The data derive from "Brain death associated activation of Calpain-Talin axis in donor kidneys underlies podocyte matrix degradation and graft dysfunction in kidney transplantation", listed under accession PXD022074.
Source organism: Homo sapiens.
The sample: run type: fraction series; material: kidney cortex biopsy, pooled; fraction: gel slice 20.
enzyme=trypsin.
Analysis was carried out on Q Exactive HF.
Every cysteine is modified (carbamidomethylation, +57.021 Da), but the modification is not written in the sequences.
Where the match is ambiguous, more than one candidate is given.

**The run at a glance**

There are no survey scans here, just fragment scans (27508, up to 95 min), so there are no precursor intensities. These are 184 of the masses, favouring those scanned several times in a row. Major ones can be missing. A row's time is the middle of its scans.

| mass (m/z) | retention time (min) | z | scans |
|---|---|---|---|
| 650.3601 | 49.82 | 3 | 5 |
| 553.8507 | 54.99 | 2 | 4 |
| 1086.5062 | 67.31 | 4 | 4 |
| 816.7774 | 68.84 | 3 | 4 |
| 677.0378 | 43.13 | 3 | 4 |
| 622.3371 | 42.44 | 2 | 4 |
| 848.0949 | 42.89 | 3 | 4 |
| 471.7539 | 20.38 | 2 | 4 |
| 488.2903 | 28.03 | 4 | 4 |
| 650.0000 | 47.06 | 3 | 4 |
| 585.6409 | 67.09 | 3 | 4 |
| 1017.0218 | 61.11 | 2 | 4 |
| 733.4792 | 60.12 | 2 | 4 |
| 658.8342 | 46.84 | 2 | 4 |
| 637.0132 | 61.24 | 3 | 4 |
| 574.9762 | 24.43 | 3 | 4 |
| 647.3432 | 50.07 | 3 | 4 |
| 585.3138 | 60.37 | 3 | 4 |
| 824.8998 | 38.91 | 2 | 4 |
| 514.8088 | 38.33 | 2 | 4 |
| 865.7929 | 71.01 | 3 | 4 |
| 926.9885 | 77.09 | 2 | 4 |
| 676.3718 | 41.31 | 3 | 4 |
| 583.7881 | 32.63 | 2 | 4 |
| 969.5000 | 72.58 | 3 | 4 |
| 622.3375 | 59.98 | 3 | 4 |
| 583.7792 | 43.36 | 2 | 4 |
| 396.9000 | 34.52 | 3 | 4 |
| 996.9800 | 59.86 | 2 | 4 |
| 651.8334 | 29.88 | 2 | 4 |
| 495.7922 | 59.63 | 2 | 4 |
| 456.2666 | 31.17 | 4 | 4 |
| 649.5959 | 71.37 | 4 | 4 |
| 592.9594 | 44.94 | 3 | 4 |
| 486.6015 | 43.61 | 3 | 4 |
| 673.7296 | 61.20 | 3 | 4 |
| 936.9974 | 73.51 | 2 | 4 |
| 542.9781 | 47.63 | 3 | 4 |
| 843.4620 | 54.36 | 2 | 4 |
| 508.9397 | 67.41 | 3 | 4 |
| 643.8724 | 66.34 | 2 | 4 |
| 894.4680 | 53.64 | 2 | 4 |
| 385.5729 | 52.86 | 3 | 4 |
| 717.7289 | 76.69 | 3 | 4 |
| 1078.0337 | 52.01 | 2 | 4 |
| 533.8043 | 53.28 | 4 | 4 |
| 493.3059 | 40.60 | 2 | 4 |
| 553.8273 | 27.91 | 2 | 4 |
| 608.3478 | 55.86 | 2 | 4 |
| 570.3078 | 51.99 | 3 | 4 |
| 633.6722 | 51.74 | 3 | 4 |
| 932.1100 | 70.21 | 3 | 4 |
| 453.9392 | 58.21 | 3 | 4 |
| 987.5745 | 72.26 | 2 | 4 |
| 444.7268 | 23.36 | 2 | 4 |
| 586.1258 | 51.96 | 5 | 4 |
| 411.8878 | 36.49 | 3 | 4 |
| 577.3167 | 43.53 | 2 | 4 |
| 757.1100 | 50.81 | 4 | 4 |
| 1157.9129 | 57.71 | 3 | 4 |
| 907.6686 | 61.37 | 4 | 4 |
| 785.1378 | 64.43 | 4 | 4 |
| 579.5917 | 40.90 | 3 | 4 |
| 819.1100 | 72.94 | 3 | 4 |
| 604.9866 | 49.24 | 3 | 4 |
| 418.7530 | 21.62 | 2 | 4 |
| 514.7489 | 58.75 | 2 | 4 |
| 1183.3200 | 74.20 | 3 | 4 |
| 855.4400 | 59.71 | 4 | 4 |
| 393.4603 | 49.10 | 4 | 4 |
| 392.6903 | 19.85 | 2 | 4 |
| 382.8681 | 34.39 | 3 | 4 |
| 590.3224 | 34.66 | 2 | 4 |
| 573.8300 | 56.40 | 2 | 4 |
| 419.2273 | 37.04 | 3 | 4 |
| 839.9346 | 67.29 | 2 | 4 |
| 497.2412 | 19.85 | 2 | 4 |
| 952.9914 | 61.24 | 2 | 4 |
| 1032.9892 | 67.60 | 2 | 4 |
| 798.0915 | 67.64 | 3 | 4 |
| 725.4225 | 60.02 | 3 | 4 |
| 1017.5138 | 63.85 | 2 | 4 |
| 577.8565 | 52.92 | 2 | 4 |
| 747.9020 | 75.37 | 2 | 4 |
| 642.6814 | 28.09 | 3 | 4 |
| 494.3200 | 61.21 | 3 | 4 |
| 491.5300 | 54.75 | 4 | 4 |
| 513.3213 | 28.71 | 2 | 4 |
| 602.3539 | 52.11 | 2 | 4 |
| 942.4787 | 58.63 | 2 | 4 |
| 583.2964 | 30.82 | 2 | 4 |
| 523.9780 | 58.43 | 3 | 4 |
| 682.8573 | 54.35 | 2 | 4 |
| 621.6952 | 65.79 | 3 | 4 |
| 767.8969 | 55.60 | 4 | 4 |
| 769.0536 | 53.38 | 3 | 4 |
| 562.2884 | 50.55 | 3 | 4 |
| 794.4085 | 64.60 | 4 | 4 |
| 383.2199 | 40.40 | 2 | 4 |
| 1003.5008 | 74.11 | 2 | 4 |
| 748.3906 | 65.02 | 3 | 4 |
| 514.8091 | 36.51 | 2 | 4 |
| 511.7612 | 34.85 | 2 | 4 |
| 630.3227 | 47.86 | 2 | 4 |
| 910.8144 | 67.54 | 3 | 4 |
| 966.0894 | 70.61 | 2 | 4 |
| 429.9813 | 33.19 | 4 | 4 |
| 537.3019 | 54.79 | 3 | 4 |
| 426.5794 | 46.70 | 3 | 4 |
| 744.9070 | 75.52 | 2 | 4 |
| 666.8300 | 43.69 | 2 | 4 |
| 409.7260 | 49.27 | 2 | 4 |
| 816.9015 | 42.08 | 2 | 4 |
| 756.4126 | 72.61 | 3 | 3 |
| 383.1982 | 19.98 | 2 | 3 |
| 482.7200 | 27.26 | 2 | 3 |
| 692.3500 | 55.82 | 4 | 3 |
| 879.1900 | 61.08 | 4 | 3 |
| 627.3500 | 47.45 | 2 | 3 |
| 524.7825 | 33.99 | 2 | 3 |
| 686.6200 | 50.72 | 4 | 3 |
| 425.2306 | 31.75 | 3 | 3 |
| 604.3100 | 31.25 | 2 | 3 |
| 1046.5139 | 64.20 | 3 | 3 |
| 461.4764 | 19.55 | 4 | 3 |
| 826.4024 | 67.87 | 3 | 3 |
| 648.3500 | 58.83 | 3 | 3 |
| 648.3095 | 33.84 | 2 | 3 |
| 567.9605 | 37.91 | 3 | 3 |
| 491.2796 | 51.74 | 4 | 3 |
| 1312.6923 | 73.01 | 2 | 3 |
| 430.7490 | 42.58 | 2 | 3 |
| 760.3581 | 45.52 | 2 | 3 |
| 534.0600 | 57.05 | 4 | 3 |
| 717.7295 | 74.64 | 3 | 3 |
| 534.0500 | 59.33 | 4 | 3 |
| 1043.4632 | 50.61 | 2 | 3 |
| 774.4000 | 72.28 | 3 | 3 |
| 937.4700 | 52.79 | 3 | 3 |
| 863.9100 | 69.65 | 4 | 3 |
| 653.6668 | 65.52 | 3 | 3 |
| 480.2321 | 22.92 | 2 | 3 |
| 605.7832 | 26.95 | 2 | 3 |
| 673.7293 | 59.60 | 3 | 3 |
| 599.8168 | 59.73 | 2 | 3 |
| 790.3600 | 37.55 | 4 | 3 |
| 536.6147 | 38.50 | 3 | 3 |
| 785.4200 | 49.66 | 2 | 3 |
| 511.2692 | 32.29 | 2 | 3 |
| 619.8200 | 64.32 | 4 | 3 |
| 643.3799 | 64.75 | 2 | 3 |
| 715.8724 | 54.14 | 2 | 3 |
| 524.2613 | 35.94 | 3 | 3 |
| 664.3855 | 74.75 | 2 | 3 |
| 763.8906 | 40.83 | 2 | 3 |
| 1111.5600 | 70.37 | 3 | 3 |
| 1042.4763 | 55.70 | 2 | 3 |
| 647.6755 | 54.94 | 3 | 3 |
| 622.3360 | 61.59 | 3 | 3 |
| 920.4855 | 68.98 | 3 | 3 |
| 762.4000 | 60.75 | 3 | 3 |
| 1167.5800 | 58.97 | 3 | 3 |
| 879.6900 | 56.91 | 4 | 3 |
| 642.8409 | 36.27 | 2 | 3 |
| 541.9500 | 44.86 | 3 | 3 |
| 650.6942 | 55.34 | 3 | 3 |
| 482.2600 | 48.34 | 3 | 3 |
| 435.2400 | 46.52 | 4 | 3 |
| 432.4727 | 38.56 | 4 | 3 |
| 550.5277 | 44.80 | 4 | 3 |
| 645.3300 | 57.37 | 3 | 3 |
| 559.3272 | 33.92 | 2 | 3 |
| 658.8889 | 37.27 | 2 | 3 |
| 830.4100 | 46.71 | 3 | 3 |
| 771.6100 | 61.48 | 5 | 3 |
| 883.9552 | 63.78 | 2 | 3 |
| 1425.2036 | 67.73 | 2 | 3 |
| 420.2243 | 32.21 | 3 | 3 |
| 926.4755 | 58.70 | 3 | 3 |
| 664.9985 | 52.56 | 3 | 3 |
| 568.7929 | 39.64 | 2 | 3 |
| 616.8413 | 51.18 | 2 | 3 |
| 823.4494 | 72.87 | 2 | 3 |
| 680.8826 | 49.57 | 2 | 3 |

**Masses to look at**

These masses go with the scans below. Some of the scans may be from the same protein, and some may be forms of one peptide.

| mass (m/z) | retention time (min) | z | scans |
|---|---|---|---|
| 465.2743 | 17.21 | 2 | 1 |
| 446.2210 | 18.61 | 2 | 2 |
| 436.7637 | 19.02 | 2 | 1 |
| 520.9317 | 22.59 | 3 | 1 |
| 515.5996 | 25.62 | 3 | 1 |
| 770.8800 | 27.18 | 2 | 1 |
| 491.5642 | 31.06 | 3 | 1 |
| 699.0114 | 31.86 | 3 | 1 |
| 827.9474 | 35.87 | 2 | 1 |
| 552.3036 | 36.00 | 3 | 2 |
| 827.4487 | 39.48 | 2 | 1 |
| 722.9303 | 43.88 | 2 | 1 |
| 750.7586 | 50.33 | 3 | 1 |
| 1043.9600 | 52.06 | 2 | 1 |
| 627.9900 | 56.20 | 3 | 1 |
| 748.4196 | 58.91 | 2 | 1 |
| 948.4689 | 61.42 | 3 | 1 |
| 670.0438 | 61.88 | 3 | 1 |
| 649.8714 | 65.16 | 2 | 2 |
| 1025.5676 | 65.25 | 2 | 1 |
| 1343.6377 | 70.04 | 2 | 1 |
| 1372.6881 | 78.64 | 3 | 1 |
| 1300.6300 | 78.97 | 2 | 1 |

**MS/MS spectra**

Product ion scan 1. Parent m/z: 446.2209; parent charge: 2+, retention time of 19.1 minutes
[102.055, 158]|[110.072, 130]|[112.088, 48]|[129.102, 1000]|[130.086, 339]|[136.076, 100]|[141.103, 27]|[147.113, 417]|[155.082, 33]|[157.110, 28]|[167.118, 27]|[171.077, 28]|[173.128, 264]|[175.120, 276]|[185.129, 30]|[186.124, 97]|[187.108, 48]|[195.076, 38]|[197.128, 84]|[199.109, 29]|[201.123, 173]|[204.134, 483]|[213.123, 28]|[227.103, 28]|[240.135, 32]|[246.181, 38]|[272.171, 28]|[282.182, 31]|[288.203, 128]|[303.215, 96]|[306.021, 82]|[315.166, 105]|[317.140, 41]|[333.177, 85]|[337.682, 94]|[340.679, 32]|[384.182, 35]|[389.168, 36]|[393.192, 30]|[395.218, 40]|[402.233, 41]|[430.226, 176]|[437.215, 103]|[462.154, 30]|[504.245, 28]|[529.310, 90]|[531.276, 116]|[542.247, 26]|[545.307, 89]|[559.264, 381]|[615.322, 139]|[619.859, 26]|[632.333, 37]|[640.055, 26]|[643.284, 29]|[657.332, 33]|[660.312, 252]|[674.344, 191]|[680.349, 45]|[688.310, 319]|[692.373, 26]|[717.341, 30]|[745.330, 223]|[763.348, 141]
Possible peptides:
- RCLEEGK - secure, 99%
Marked peaks: y1 +K 147.113; y2 +G 204.134; y3 +E 333.177; b2 +RC 317.140; b3 +L 430.226; b4 +E 559.264; b5 +E 688.310; b6 +G 745.330; y1-18 129.102; y1-17 130.086; y2-18 186.124; y2-17 187.108; y3-18 315.166; a3 402.233; a5 660.312; prec-18(2+) 437.215; imm E 102.055; imm R-17 112.088

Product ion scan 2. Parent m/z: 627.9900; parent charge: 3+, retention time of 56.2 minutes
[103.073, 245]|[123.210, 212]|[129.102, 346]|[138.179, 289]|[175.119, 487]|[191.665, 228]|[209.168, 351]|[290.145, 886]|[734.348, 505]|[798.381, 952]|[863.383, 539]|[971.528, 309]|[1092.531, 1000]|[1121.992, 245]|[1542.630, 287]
Possible peptides:
- ATIGADFLTKEVMVDDR via the M+1 peak - probable, 90%
Marked peaks: y1 +R 175.119; y2 +D 290.145; y6 734.348; y7 +E 863.383; y9 +TK 1092.531; y14(2+) 798.381

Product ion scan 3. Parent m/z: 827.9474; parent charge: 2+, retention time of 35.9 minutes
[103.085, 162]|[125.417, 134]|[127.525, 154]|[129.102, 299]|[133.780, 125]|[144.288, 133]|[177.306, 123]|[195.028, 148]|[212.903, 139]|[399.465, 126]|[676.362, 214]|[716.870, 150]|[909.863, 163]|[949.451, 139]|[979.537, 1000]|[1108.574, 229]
Possible peptides:
- ISFAKEPHVEQITR - uncertain, 60%
Marked peaks: y8 979.537; y9 +E 1108.574; b6 676.362

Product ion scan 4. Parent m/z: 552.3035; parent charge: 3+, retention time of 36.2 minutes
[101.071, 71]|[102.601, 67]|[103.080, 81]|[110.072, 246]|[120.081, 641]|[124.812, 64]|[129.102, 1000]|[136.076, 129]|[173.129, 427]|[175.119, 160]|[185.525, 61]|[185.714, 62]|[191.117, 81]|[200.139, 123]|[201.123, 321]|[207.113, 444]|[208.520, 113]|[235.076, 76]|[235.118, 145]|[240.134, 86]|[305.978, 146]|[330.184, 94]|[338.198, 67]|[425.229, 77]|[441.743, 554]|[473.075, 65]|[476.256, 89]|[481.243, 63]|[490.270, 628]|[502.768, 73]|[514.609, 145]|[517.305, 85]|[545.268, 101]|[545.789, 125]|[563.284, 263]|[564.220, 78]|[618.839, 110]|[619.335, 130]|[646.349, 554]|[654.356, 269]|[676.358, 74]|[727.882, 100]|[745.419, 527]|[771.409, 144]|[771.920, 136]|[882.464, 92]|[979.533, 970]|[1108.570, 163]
Possible peptides:
- ISFAKEPHVEQITR - secure, 99%
Marked peaks: y1 +R 175.119; y4 +QIT 517.305; y5 +E 646.349; y6 +V 745.419; y7 +H 882.464; y7(2+) 441.743; y8 +P 979.533; y8(2+) 490.270; y9 +E 1108.570; y10(2+) +K 618.839; y11(2+) +A 654.356; y12(2+) +F 727.882; y13(2+) +S 771.409; y13(3+) 514.609; b2 +IS 201.123; b6 676.358; y9-18(2+) 545.789; b3-18 330.184; a2 173.129; int. AK 200.139; int. PH 235.118; imm Q 101.071; imm H 110.072; imm F 120.081; y10(2+) 13C 619.335

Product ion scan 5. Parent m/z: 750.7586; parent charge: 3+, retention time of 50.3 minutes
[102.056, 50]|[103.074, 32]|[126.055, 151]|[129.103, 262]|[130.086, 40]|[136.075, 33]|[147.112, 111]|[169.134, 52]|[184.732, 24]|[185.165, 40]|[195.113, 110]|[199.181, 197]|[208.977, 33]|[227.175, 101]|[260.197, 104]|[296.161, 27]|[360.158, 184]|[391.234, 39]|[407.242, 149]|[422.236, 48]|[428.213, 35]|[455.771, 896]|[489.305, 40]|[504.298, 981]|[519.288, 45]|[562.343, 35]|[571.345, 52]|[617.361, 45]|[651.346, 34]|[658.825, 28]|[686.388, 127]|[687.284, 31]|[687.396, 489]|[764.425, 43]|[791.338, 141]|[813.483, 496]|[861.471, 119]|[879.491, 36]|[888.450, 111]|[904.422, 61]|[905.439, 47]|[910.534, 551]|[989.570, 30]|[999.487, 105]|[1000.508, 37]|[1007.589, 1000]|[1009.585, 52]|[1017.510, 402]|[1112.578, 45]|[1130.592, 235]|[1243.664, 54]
Possible peptides:
- LLSKETSEELLPPPVQTQIK - secure, 99%
Marked peaks: y1 +K 147.112; y2 +I 260.197; y4 +TQ 489.305; y5 +Q 617.361; y7 +PV 813.483; y7(2+) 407.242; y8 +P 910.534; y8(2+) 455.771; y9 +P 1007.589; y9(2+) 504.298; b2 +LL 227.175; b5 +SKE 571.345; b9 1017.510; b10 +L 1130.592; b11 +L 1243.664; y1-18 129.103; y1-17 130.086; y9-18 989.570; b10-18 1112.578; a2 199.181; int. PP 195.113; int. PPPV 391.234; int. PPVQ 422.236; int. PPPVQ 519.288; int. PPVQTQ 651.346; imm E 102.056

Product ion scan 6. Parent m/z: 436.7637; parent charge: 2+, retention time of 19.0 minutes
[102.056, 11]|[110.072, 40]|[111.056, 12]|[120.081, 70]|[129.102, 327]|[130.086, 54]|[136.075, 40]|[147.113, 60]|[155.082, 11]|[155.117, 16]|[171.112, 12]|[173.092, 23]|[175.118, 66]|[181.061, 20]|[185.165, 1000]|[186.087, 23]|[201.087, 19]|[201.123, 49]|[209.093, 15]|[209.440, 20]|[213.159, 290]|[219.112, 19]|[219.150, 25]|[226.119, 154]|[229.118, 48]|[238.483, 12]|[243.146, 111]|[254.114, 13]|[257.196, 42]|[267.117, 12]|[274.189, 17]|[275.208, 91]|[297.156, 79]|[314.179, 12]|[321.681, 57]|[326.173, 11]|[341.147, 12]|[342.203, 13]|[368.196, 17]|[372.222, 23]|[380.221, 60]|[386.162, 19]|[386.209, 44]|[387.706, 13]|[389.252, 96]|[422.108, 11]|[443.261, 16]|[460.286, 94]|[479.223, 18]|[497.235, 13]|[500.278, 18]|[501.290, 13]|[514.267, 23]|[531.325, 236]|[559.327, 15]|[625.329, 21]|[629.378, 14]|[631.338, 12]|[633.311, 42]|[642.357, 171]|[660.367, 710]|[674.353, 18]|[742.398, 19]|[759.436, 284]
Possible peptides:
- IVEAANKK - secure, 99%
Marked peaks: y1 +K 147.113; y2 +K 275.208; y3 +N 389.252; y4 +A 460.286; y5 +A 531.325; y6 +E 660.367; y7 +V 759.436; y7(2+) 380.221; b2 +IV 213.159; b3 +E 342.203; y1-18 129.102; y1-17 130.086; y2-18 257.196; y3-17 372.222; y4-17 443.261; y6-18 642.357; y6-18(2+) 321.681; a2 185.165; int. EA-28 173.092; int. AN 186.087; int. EA 201.087; int. VE-28 201.123; int. VE 229.118; int. NK 243.146; imm E 102.056

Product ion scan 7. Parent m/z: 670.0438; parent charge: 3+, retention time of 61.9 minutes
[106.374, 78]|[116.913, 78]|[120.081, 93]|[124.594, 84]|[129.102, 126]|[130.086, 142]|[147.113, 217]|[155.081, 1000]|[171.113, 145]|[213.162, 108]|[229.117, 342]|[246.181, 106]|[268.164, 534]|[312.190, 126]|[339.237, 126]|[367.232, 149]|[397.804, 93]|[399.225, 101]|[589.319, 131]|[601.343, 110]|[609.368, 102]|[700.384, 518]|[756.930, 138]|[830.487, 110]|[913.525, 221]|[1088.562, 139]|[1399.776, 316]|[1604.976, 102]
Possible peptides:
- PGIVELPTLEELKVDEVK - secure, 99%
Marked peaks: y1 +K 147.113; y2 +V 246.181; y5 +VDE 589.319; y7 +LK 830.487; y9 +EE 1088.562; y10(2+) +L 601.343; y12 +PT 1399.776; y12(2+) 700.384; y13(2+) +L 756.930; b2 +PG 155.081; b3 +I 268.164; b4 +V 367.232; b6 +EL 609.368; y1-18 129.102; y1-17 130.086; a4 339.237; int. GI 171.113; int. VE 229.117; int. LPT 312.190; int. GIVE 399.225

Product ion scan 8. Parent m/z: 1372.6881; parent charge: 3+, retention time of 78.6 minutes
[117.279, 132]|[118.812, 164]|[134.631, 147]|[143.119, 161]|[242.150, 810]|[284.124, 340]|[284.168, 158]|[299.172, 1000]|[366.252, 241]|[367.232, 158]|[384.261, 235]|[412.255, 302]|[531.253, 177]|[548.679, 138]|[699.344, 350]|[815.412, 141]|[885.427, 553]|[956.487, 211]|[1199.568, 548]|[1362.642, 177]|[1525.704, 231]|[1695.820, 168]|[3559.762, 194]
Possible peptides:
- QLGIPTANFPEQVVDNLPADISTGIYYGWASVGSGDVHK - probable, 90%
Marked peaks: y2 +HK 284.168; y7 699.344; y9 +SV 885.427; y10 +A 956.487; y12 +GW 1199.568; y13 +Y 1362.642; y14 +Y 1525.704; y16 +GI 1695.820; b2 +QL 242.150; b3 +G 299.172; b4 +I 412.255; a4 384.261; int. PAD 284.124; int. PTANF 531.253

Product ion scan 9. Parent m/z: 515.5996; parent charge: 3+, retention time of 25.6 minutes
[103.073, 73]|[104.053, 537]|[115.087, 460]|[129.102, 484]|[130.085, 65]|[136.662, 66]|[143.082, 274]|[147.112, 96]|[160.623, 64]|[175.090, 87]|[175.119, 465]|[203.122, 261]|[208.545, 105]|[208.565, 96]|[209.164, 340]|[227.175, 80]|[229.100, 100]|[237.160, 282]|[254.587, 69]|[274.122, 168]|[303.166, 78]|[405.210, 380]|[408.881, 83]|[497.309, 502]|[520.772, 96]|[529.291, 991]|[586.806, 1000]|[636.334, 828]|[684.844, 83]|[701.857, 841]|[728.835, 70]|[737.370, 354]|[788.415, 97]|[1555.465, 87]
Possible peptides:
- AAMVDVGRKPDTER - secure, 99%
Marked peaks: y1 +R 175.119; y3 +TE 405.210; y9(2+) 529.291; y10(2+) +D 586.806; y11(2+) +V 636.334; y12(2+) +M 701.857; y13(2+) +A 737.370; b2 +AA 143.082; b3 +M 274.122; y9-17(2+) 520.772; a2 115.087; imm M 104.053

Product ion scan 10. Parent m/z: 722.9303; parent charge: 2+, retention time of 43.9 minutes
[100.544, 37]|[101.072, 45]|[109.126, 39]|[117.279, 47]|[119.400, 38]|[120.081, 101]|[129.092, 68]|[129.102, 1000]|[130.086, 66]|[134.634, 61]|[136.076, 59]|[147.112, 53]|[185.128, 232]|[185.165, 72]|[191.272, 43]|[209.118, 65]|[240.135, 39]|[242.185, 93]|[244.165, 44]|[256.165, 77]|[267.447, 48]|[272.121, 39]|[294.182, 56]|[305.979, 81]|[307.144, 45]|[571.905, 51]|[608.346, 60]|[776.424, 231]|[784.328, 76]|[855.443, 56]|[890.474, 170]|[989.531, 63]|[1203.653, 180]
Possible peptides:
- LKTLVNPANVTFK - secure, 99%
Marked peaks: y1 +K 147.112; y2 +F 294.182; y5 +NVT 608.346; y7 +PA 776.424; y8 +N 890.474; y9 +V 989.531; y11 +TL 1203.653; b2 +LK 242.185; y1-18 129.102; y1-17 130.086; imm F 120.081

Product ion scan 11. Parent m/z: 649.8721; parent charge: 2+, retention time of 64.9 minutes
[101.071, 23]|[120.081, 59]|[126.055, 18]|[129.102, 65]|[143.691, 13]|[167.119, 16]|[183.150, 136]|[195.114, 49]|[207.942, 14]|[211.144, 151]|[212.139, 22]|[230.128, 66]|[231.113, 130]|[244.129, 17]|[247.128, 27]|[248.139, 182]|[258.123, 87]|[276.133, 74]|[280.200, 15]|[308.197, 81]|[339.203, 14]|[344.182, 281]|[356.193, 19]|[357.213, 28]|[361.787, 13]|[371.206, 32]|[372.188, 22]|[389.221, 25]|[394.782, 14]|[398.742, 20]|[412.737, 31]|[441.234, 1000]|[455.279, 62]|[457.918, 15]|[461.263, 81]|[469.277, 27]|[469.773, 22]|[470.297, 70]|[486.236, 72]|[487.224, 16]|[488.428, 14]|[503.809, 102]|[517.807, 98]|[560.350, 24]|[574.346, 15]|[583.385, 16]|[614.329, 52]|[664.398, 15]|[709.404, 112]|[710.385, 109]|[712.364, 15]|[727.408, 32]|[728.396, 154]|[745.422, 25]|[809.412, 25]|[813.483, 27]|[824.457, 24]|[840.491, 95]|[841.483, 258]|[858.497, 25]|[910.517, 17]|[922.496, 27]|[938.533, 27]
Possible peptides:
- QFIDKLLPPID - secure, 99%
Marked peaks: y2 +ID 247.128; y3 +P 344.182; y4 +P 441.234; y8 910.517; b2 +QF 276.133; b3 +I 389.221; b6 +DKL 745.422; b7 +L 858.497; b2-18 258.123; b3-18 371.206; b3-17 372.188; b4-18 486.236; b4-17 487.224; b5-18 614.329; b6-18 727.408; b6-17 728.396; b7-18 840.491; b7-17 841.483; b8-17 938.533; b8-18(2+) 469.277; b8-17(2+) 469.773; b9-18(2+) 517.807; b10-18(2+) 574.346; a1 101.071; a2 248.139; int. PP-28 167.119; int. LP-28 183.150; int. PP 195.114; int. LP 211.144; int. DK 244.129; int. LPP 308.197; int. IDK 357.213; int. IDKL 470.297; imm F 120.081

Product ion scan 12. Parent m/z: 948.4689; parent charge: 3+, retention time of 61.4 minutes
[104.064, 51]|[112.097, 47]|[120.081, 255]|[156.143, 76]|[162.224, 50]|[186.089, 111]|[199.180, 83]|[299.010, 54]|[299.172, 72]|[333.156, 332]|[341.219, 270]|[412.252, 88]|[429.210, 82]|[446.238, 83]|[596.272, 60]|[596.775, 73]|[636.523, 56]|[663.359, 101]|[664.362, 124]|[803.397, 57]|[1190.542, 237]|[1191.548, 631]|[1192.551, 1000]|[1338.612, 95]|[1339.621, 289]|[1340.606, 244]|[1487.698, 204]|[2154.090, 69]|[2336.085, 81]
Possible peptides: no confident match

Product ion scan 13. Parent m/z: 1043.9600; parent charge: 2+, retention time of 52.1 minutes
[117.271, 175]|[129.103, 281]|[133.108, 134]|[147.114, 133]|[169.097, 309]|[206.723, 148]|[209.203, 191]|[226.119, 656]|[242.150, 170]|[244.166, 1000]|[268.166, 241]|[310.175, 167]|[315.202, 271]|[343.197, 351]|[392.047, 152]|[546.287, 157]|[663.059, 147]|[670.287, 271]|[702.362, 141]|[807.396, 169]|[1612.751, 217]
Possible peptides: none found

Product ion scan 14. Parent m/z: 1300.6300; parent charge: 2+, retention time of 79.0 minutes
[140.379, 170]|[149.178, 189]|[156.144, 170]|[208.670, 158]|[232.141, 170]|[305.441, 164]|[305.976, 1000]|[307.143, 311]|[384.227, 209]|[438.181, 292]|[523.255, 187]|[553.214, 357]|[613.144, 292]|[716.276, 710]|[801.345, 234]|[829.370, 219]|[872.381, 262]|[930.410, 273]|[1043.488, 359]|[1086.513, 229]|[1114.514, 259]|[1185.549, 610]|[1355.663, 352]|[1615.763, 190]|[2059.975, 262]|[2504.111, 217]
Possible peptides:
- GPTGVEMEALTSAAVAALTLYDMCK via the M+1 peak - secure, 99%
Marked peaks: y2 +CK 307.143; y3 +M 438.181; y4 +D 553.214; y5 +Y 716.276; y6 +L 829.370; y7 +T 930.410; y8 +L 1043.488; y9 +A 1114.514; y10 +A 1185.549; y12 +AV 1355.663; b8 801.345; b9 +A 872.381; b11 +LT 1086.513; b6-18 523.255

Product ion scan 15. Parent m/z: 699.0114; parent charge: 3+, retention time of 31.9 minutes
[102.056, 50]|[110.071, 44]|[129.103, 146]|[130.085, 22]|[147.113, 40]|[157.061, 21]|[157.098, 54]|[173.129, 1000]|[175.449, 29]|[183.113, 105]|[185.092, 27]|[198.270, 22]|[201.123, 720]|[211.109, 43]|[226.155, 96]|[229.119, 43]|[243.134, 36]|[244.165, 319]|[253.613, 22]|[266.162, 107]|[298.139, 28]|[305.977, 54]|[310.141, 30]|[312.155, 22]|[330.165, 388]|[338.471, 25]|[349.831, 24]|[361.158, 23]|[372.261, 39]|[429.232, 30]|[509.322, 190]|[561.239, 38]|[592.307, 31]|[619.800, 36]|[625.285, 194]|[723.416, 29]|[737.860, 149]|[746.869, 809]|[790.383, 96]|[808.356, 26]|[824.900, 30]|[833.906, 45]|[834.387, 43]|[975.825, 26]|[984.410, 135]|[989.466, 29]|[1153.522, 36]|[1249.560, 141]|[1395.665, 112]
Possible peptides:
- SLEVSSPPDTTEEVDHKPK - secure, 99%
Marked peaks: y1 +K 147.113; y2 +P 244.165; y3 +K 372.261; y4 +H 509.322; y6 +VD 723.416; y10(2+) 592.307; y12 +PD 1395.665; y13(2+) +P 746.869; y14(2+) +S 790.383; y15(2+) +S 833.906; b2 +SL 201.123; b3 +E 330.165; b4 +V 429.232; y1-18 129.103; y1-17 130.085; y2-18 226.155; y13-18(2+) 737.860; y15-18(2+) 824.900; b2-18 183.113; b3-18 312.155; a2 173.129; int. SP-28 157.098; int. SP 185.092; int. EV-18 211.109; int. EV 229.119; int. LE 243.134; int. HK 266.162; int. PPD 310.141; imm E 102.056; imm H 110.071

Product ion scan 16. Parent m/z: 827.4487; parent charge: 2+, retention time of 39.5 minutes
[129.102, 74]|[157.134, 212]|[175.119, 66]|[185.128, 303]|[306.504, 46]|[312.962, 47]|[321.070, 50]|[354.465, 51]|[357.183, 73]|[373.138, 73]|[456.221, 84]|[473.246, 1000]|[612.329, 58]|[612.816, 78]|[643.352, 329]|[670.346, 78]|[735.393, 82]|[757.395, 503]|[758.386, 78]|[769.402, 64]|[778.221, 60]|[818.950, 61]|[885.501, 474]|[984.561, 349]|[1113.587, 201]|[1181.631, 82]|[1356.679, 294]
Possible peptides:
- ALIDQEVKNGIPSNR - secure, 99%
Marked peaks: y1 +R 175.119; y4 +PSN 473.246; y6 +GI 643.352; y7 +N 757.395; y8 +K 885.501; y9 +V 984.561; y10 +E 1113.587; y12 +DQ 1356.679; y13(2+) +I 735.393; b2 +AL 185.128; b6 670.346; b7 +V 769.402; b11 1181.631; y4-17 456.221; y11-18(2+) 612.329; y11-17(2+) 612.816; a2 157.134; prec-17(2+) 818.950; int. DQE 373.138

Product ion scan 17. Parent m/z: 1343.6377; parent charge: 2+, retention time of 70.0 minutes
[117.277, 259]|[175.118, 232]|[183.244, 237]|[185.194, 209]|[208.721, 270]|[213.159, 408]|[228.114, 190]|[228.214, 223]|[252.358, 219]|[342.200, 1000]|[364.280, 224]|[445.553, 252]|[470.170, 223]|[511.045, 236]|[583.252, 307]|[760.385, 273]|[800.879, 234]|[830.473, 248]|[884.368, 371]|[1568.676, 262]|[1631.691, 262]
Possible peptides: unassigned

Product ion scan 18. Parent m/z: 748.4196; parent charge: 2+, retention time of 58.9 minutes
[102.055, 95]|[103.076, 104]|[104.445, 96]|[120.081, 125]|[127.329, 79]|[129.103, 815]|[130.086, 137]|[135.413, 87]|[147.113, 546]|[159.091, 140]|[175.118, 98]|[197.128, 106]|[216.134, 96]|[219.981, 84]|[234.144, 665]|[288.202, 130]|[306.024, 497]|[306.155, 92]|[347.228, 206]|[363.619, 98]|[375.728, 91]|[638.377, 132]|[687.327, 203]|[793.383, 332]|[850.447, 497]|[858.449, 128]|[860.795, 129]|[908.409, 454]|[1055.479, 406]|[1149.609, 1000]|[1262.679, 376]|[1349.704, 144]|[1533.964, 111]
Possible peptides:
- [Delta:H(2)C(2)]-LGWVRPDLGELSK - favoured, 80%
Marked peaks: y1 +K 147.113; y2 +S 234.144; y3 +L 347.228; y8 858.449; b2 +[Delta:H(2)C(2)]-LG 197.128; b5 +WVR 638.377; b7 +PD 850.447; b10 +LGE 1149.609; b11 +L 1262.679; b12 +S 1349.704; y1-18 129.103; y1-17 130.086; y2-18 216.134; imm E 102.055; imm W 159.091

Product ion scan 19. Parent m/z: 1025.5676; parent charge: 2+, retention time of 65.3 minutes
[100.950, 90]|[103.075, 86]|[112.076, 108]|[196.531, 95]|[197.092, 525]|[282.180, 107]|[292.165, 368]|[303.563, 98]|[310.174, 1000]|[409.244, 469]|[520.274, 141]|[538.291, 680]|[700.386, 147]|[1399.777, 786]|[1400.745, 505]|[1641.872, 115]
Against scan 7, the neutral mass is about 42.01 Da heavier. Shared peaks include that scan's y12 and y12(2+). Moved by the same mass: scan 7's b2 to 197.092, b3 to 310.174, b4 to 409.244.
Possible peptides:
- [Acetyl]-PGIVELPTLEELKVDEVK - probable, 90%
Marked peaks: y12 1399.777; y12(2+) 700.386; y14 +EL 1641.872; b2 +[Acetyl]-PG 197.092; b3 +I 310.174; b4 +V 409.244; b5 +E 538.291; b3-18 292.165; b5-18 520.274; a1 112.076; a3 282.180

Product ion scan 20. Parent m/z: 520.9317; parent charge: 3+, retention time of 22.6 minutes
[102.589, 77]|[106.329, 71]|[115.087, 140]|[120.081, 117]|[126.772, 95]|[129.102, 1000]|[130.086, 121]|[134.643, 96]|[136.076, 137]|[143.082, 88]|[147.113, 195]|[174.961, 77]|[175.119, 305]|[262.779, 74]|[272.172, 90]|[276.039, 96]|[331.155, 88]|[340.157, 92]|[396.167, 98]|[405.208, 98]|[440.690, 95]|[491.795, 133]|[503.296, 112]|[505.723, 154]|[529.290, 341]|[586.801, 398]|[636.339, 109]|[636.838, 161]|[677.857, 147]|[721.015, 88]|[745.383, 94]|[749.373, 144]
Against scan 9, this peptide measures about 16.00 Da heavier. The peaks in common include that scan's b2, y1, y3, y9(2+), y10(2+) and y11(2+).
Possible peptides:
- AAM[Oxidation]VDVGRKPDTER - secure, 99%
Marked peaks: y1 +R 175.119; y3 +TE 405.208; y6 +KPD 745.383; y9(2+) +VGR 529.290; y10(2+) +D 586.801; y11(2+) +V 636.339; b2 +AA 143.082; a2 115.087; y11(2+) 13C 636.838

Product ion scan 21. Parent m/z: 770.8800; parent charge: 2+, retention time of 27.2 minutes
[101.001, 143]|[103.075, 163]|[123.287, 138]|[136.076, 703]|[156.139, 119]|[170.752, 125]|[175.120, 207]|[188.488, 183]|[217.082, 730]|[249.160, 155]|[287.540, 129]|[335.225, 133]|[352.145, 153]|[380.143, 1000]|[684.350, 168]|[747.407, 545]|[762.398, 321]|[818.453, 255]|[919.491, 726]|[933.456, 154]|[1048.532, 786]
Possible peptides:
- SEYIETASGNKVSR - probable, 90%
Marked peaks: y1 +R 175.120; y7 747.407; y8 +A 818.453; y9 +T 919.491; y10 +E 1048.532; b2 +SE 217.082; b3 +Y 380.143; a3 352.145; imm Y 136.076

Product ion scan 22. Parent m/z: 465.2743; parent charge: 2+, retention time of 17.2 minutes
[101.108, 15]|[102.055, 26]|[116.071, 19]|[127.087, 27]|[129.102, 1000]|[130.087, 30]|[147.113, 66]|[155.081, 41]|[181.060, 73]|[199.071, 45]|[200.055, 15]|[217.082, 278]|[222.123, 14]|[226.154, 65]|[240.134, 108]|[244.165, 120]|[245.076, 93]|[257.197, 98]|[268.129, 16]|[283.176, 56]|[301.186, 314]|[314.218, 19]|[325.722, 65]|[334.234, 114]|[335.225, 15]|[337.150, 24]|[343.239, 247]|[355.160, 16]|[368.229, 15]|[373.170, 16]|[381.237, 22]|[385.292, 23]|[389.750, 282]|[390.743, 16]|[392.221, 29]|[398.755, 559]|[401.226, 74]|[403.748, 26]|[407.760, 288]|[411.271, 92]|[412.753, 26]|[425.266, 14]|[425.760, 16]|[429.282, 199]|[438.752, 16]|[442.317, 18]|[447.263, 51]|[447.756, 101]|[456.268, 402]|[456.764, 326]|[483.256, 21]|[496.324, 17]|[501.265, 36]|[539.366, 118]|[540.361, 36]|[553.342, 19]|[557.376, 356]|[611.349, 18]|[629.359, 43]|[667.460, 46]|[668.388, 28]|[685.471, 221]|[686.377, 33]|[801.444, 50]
Possible peptides:
- KPKESVNK - probable, 95%
Marked peaks: y1 +K 147.113; y7 801.444; y7(2+) 401.226; b2 +KP 226.154; b7(2+) 392.221; y1-18 129.102; y1-17 130.087; y6-18 686.377; a1 101.108; prec-18(2+) 456.268; prec-17(2+) 456.764; imm E 102.055

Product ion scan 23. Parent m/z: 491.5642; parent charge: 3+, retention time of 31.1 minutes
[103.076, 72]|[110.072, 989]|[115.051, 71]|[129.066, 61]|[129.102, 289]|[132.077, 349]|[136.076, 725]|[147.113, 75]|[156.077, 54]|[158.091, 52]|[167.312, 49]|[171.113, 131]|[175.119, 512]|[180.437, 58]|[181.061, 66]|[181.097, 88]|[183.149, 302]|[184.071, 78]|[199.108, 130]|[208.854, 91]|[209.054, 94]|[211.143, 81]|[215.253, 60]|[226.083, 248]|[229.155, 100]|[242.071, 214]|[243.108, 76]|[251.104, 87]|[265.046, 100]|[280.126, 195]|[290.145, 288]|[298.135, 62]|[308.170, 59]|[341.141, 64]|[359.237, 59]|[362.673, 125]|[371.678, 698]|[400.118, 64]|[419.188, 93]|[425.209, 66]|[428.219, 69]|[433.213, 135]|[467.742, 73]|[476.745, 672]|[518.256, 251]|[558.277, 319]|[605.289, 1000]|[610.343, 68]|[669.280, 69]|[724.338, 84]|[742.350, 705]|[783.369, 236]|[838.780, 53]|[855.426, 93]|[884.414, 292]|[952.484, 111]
Possible peptides:
- NQDYPIHSVEDR - secure, 99%
Marked peaks: y1 +R 175.119; y2 +D 290.145; y3 +E 419.188; y4 +V 518.256; y5 +S 605.289; y6 +H 742.350; y6(2+) 371.678; y7 +I 855.426; y7(2+) 428.219; y8 +P 952.484; y8(2+) 476.745; y9(2+) +Y 558.277; b2 +NQ 243.108; y1-17 158.091; y6-18 724.338; y6-18(2+) 362.673; y8-18(2+) 467.742; b2-17 226.083; int. PI-28 183.149; int. PI 211.143; imm H 110.072; imm Y 136.076

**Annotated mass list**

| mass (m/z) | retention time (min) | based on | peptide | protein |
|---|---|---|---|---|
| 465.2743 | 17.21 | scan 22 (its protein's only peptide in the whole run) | KPKESVNK | C2CD3 (rests on one peptide) |
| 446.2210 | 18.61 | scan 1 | RCLEEGK | NDUFA8 |
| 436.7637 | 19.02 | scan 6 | IVEAANKK | NDUFAF2 |
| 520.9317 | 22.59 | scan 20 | AAM[Oxidation]VDVGRKPDTER | MOCS1 |
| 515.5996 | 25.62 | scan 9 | AAMVDVGRKPDTER | MOCS1 |
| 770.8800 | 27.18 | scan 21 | SEYIETASGNKVSR | DCTN5 |
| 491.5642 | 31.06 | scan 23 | NQDYPIHSVEDR | GATM |
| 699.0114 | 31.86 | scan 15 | SLEVSSPPDTTEEVDHKPK | PDZK1 |
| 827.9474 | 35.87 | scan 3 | ISFAKEPHVEQITR (uncertain) | THAP4, if the peptide is right |
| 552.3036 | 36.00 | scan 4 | ISFAKEPHVEQITR | THAP4 |
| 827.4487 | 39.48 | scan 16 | ALIDQEVKNGIPSNR | LYPLA1 |
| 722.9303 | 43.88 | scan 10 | LKTLVNPANVTFK | LYPLA1 |
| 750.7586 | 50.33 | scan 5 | LLSKETSEELLPPPVQTQIK | NDUFAF2 |
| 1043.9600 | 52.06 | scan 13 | unknown | - |
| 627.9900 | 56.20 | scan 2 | ATIGADFLTKEVMVDDR via the M+1 peak | RAB7A |
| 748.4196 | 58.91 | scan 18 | [Delta:H(2)C(2)]-LGWVRPDLGELSK (uncertain) | NDUFA8, if the peptide is right |
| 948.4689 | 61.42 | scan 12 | unknown | - |
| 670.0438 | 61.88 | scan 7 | PGIVELPTLEELKVDEVK | NDUFA8 |
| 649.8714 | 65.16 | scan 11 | QFIDKLLPPID | LYPLA1 |
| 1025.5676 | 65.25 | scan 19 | [Acetyl]-PGIVELPTLEELKVDEVK | NDUFA8 |
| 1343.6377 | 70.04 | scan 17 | unknown | - |
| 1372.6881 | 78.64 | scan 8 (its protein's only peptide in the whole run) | QLGIPTANFPEQVVDNLPADISTGIYYGWASVGSGDVHK | RFK (rests on one peptide) |
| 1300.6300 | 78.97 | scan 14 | GPTGVEMEALTSAAVAALTLYDMCK via the M+1 peak | MOCS1 |

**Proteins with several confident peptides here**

- Scans 1, 7 and 19: 2 peptides of NADH dehydrogenase [ubiquinone] 1 alpha subcomplex subunit 8 (NDUFA8, P51970). These scans cover residues 2-19 and 55-61 of its 172 residues. Scan 18 may belong here too.
- Scans 5 and 6: 2 peptides of NADH dehydrogenase [ubiquinone] 1 alpha subcomplex assembly factor 2 (NDUFAF2, Q8N183). These scans cover residues 51-58 and 111-130 of its 169 residues.
- Scans 9, 14 and 20: 2 peptides of Molybdenum cofactor biosynthesis protein 1 (MOCS1, Q9NZB8). These scans cover residues 491-504 and 585-609 of its 636 residues.
- Scans 10, 11 and 16: 3 peptides of Acyl-protein thioesterase 1 (LYPLA1, O75608). These scans cover residues 98-112, 189-201 and 220-230 of its 230 residues.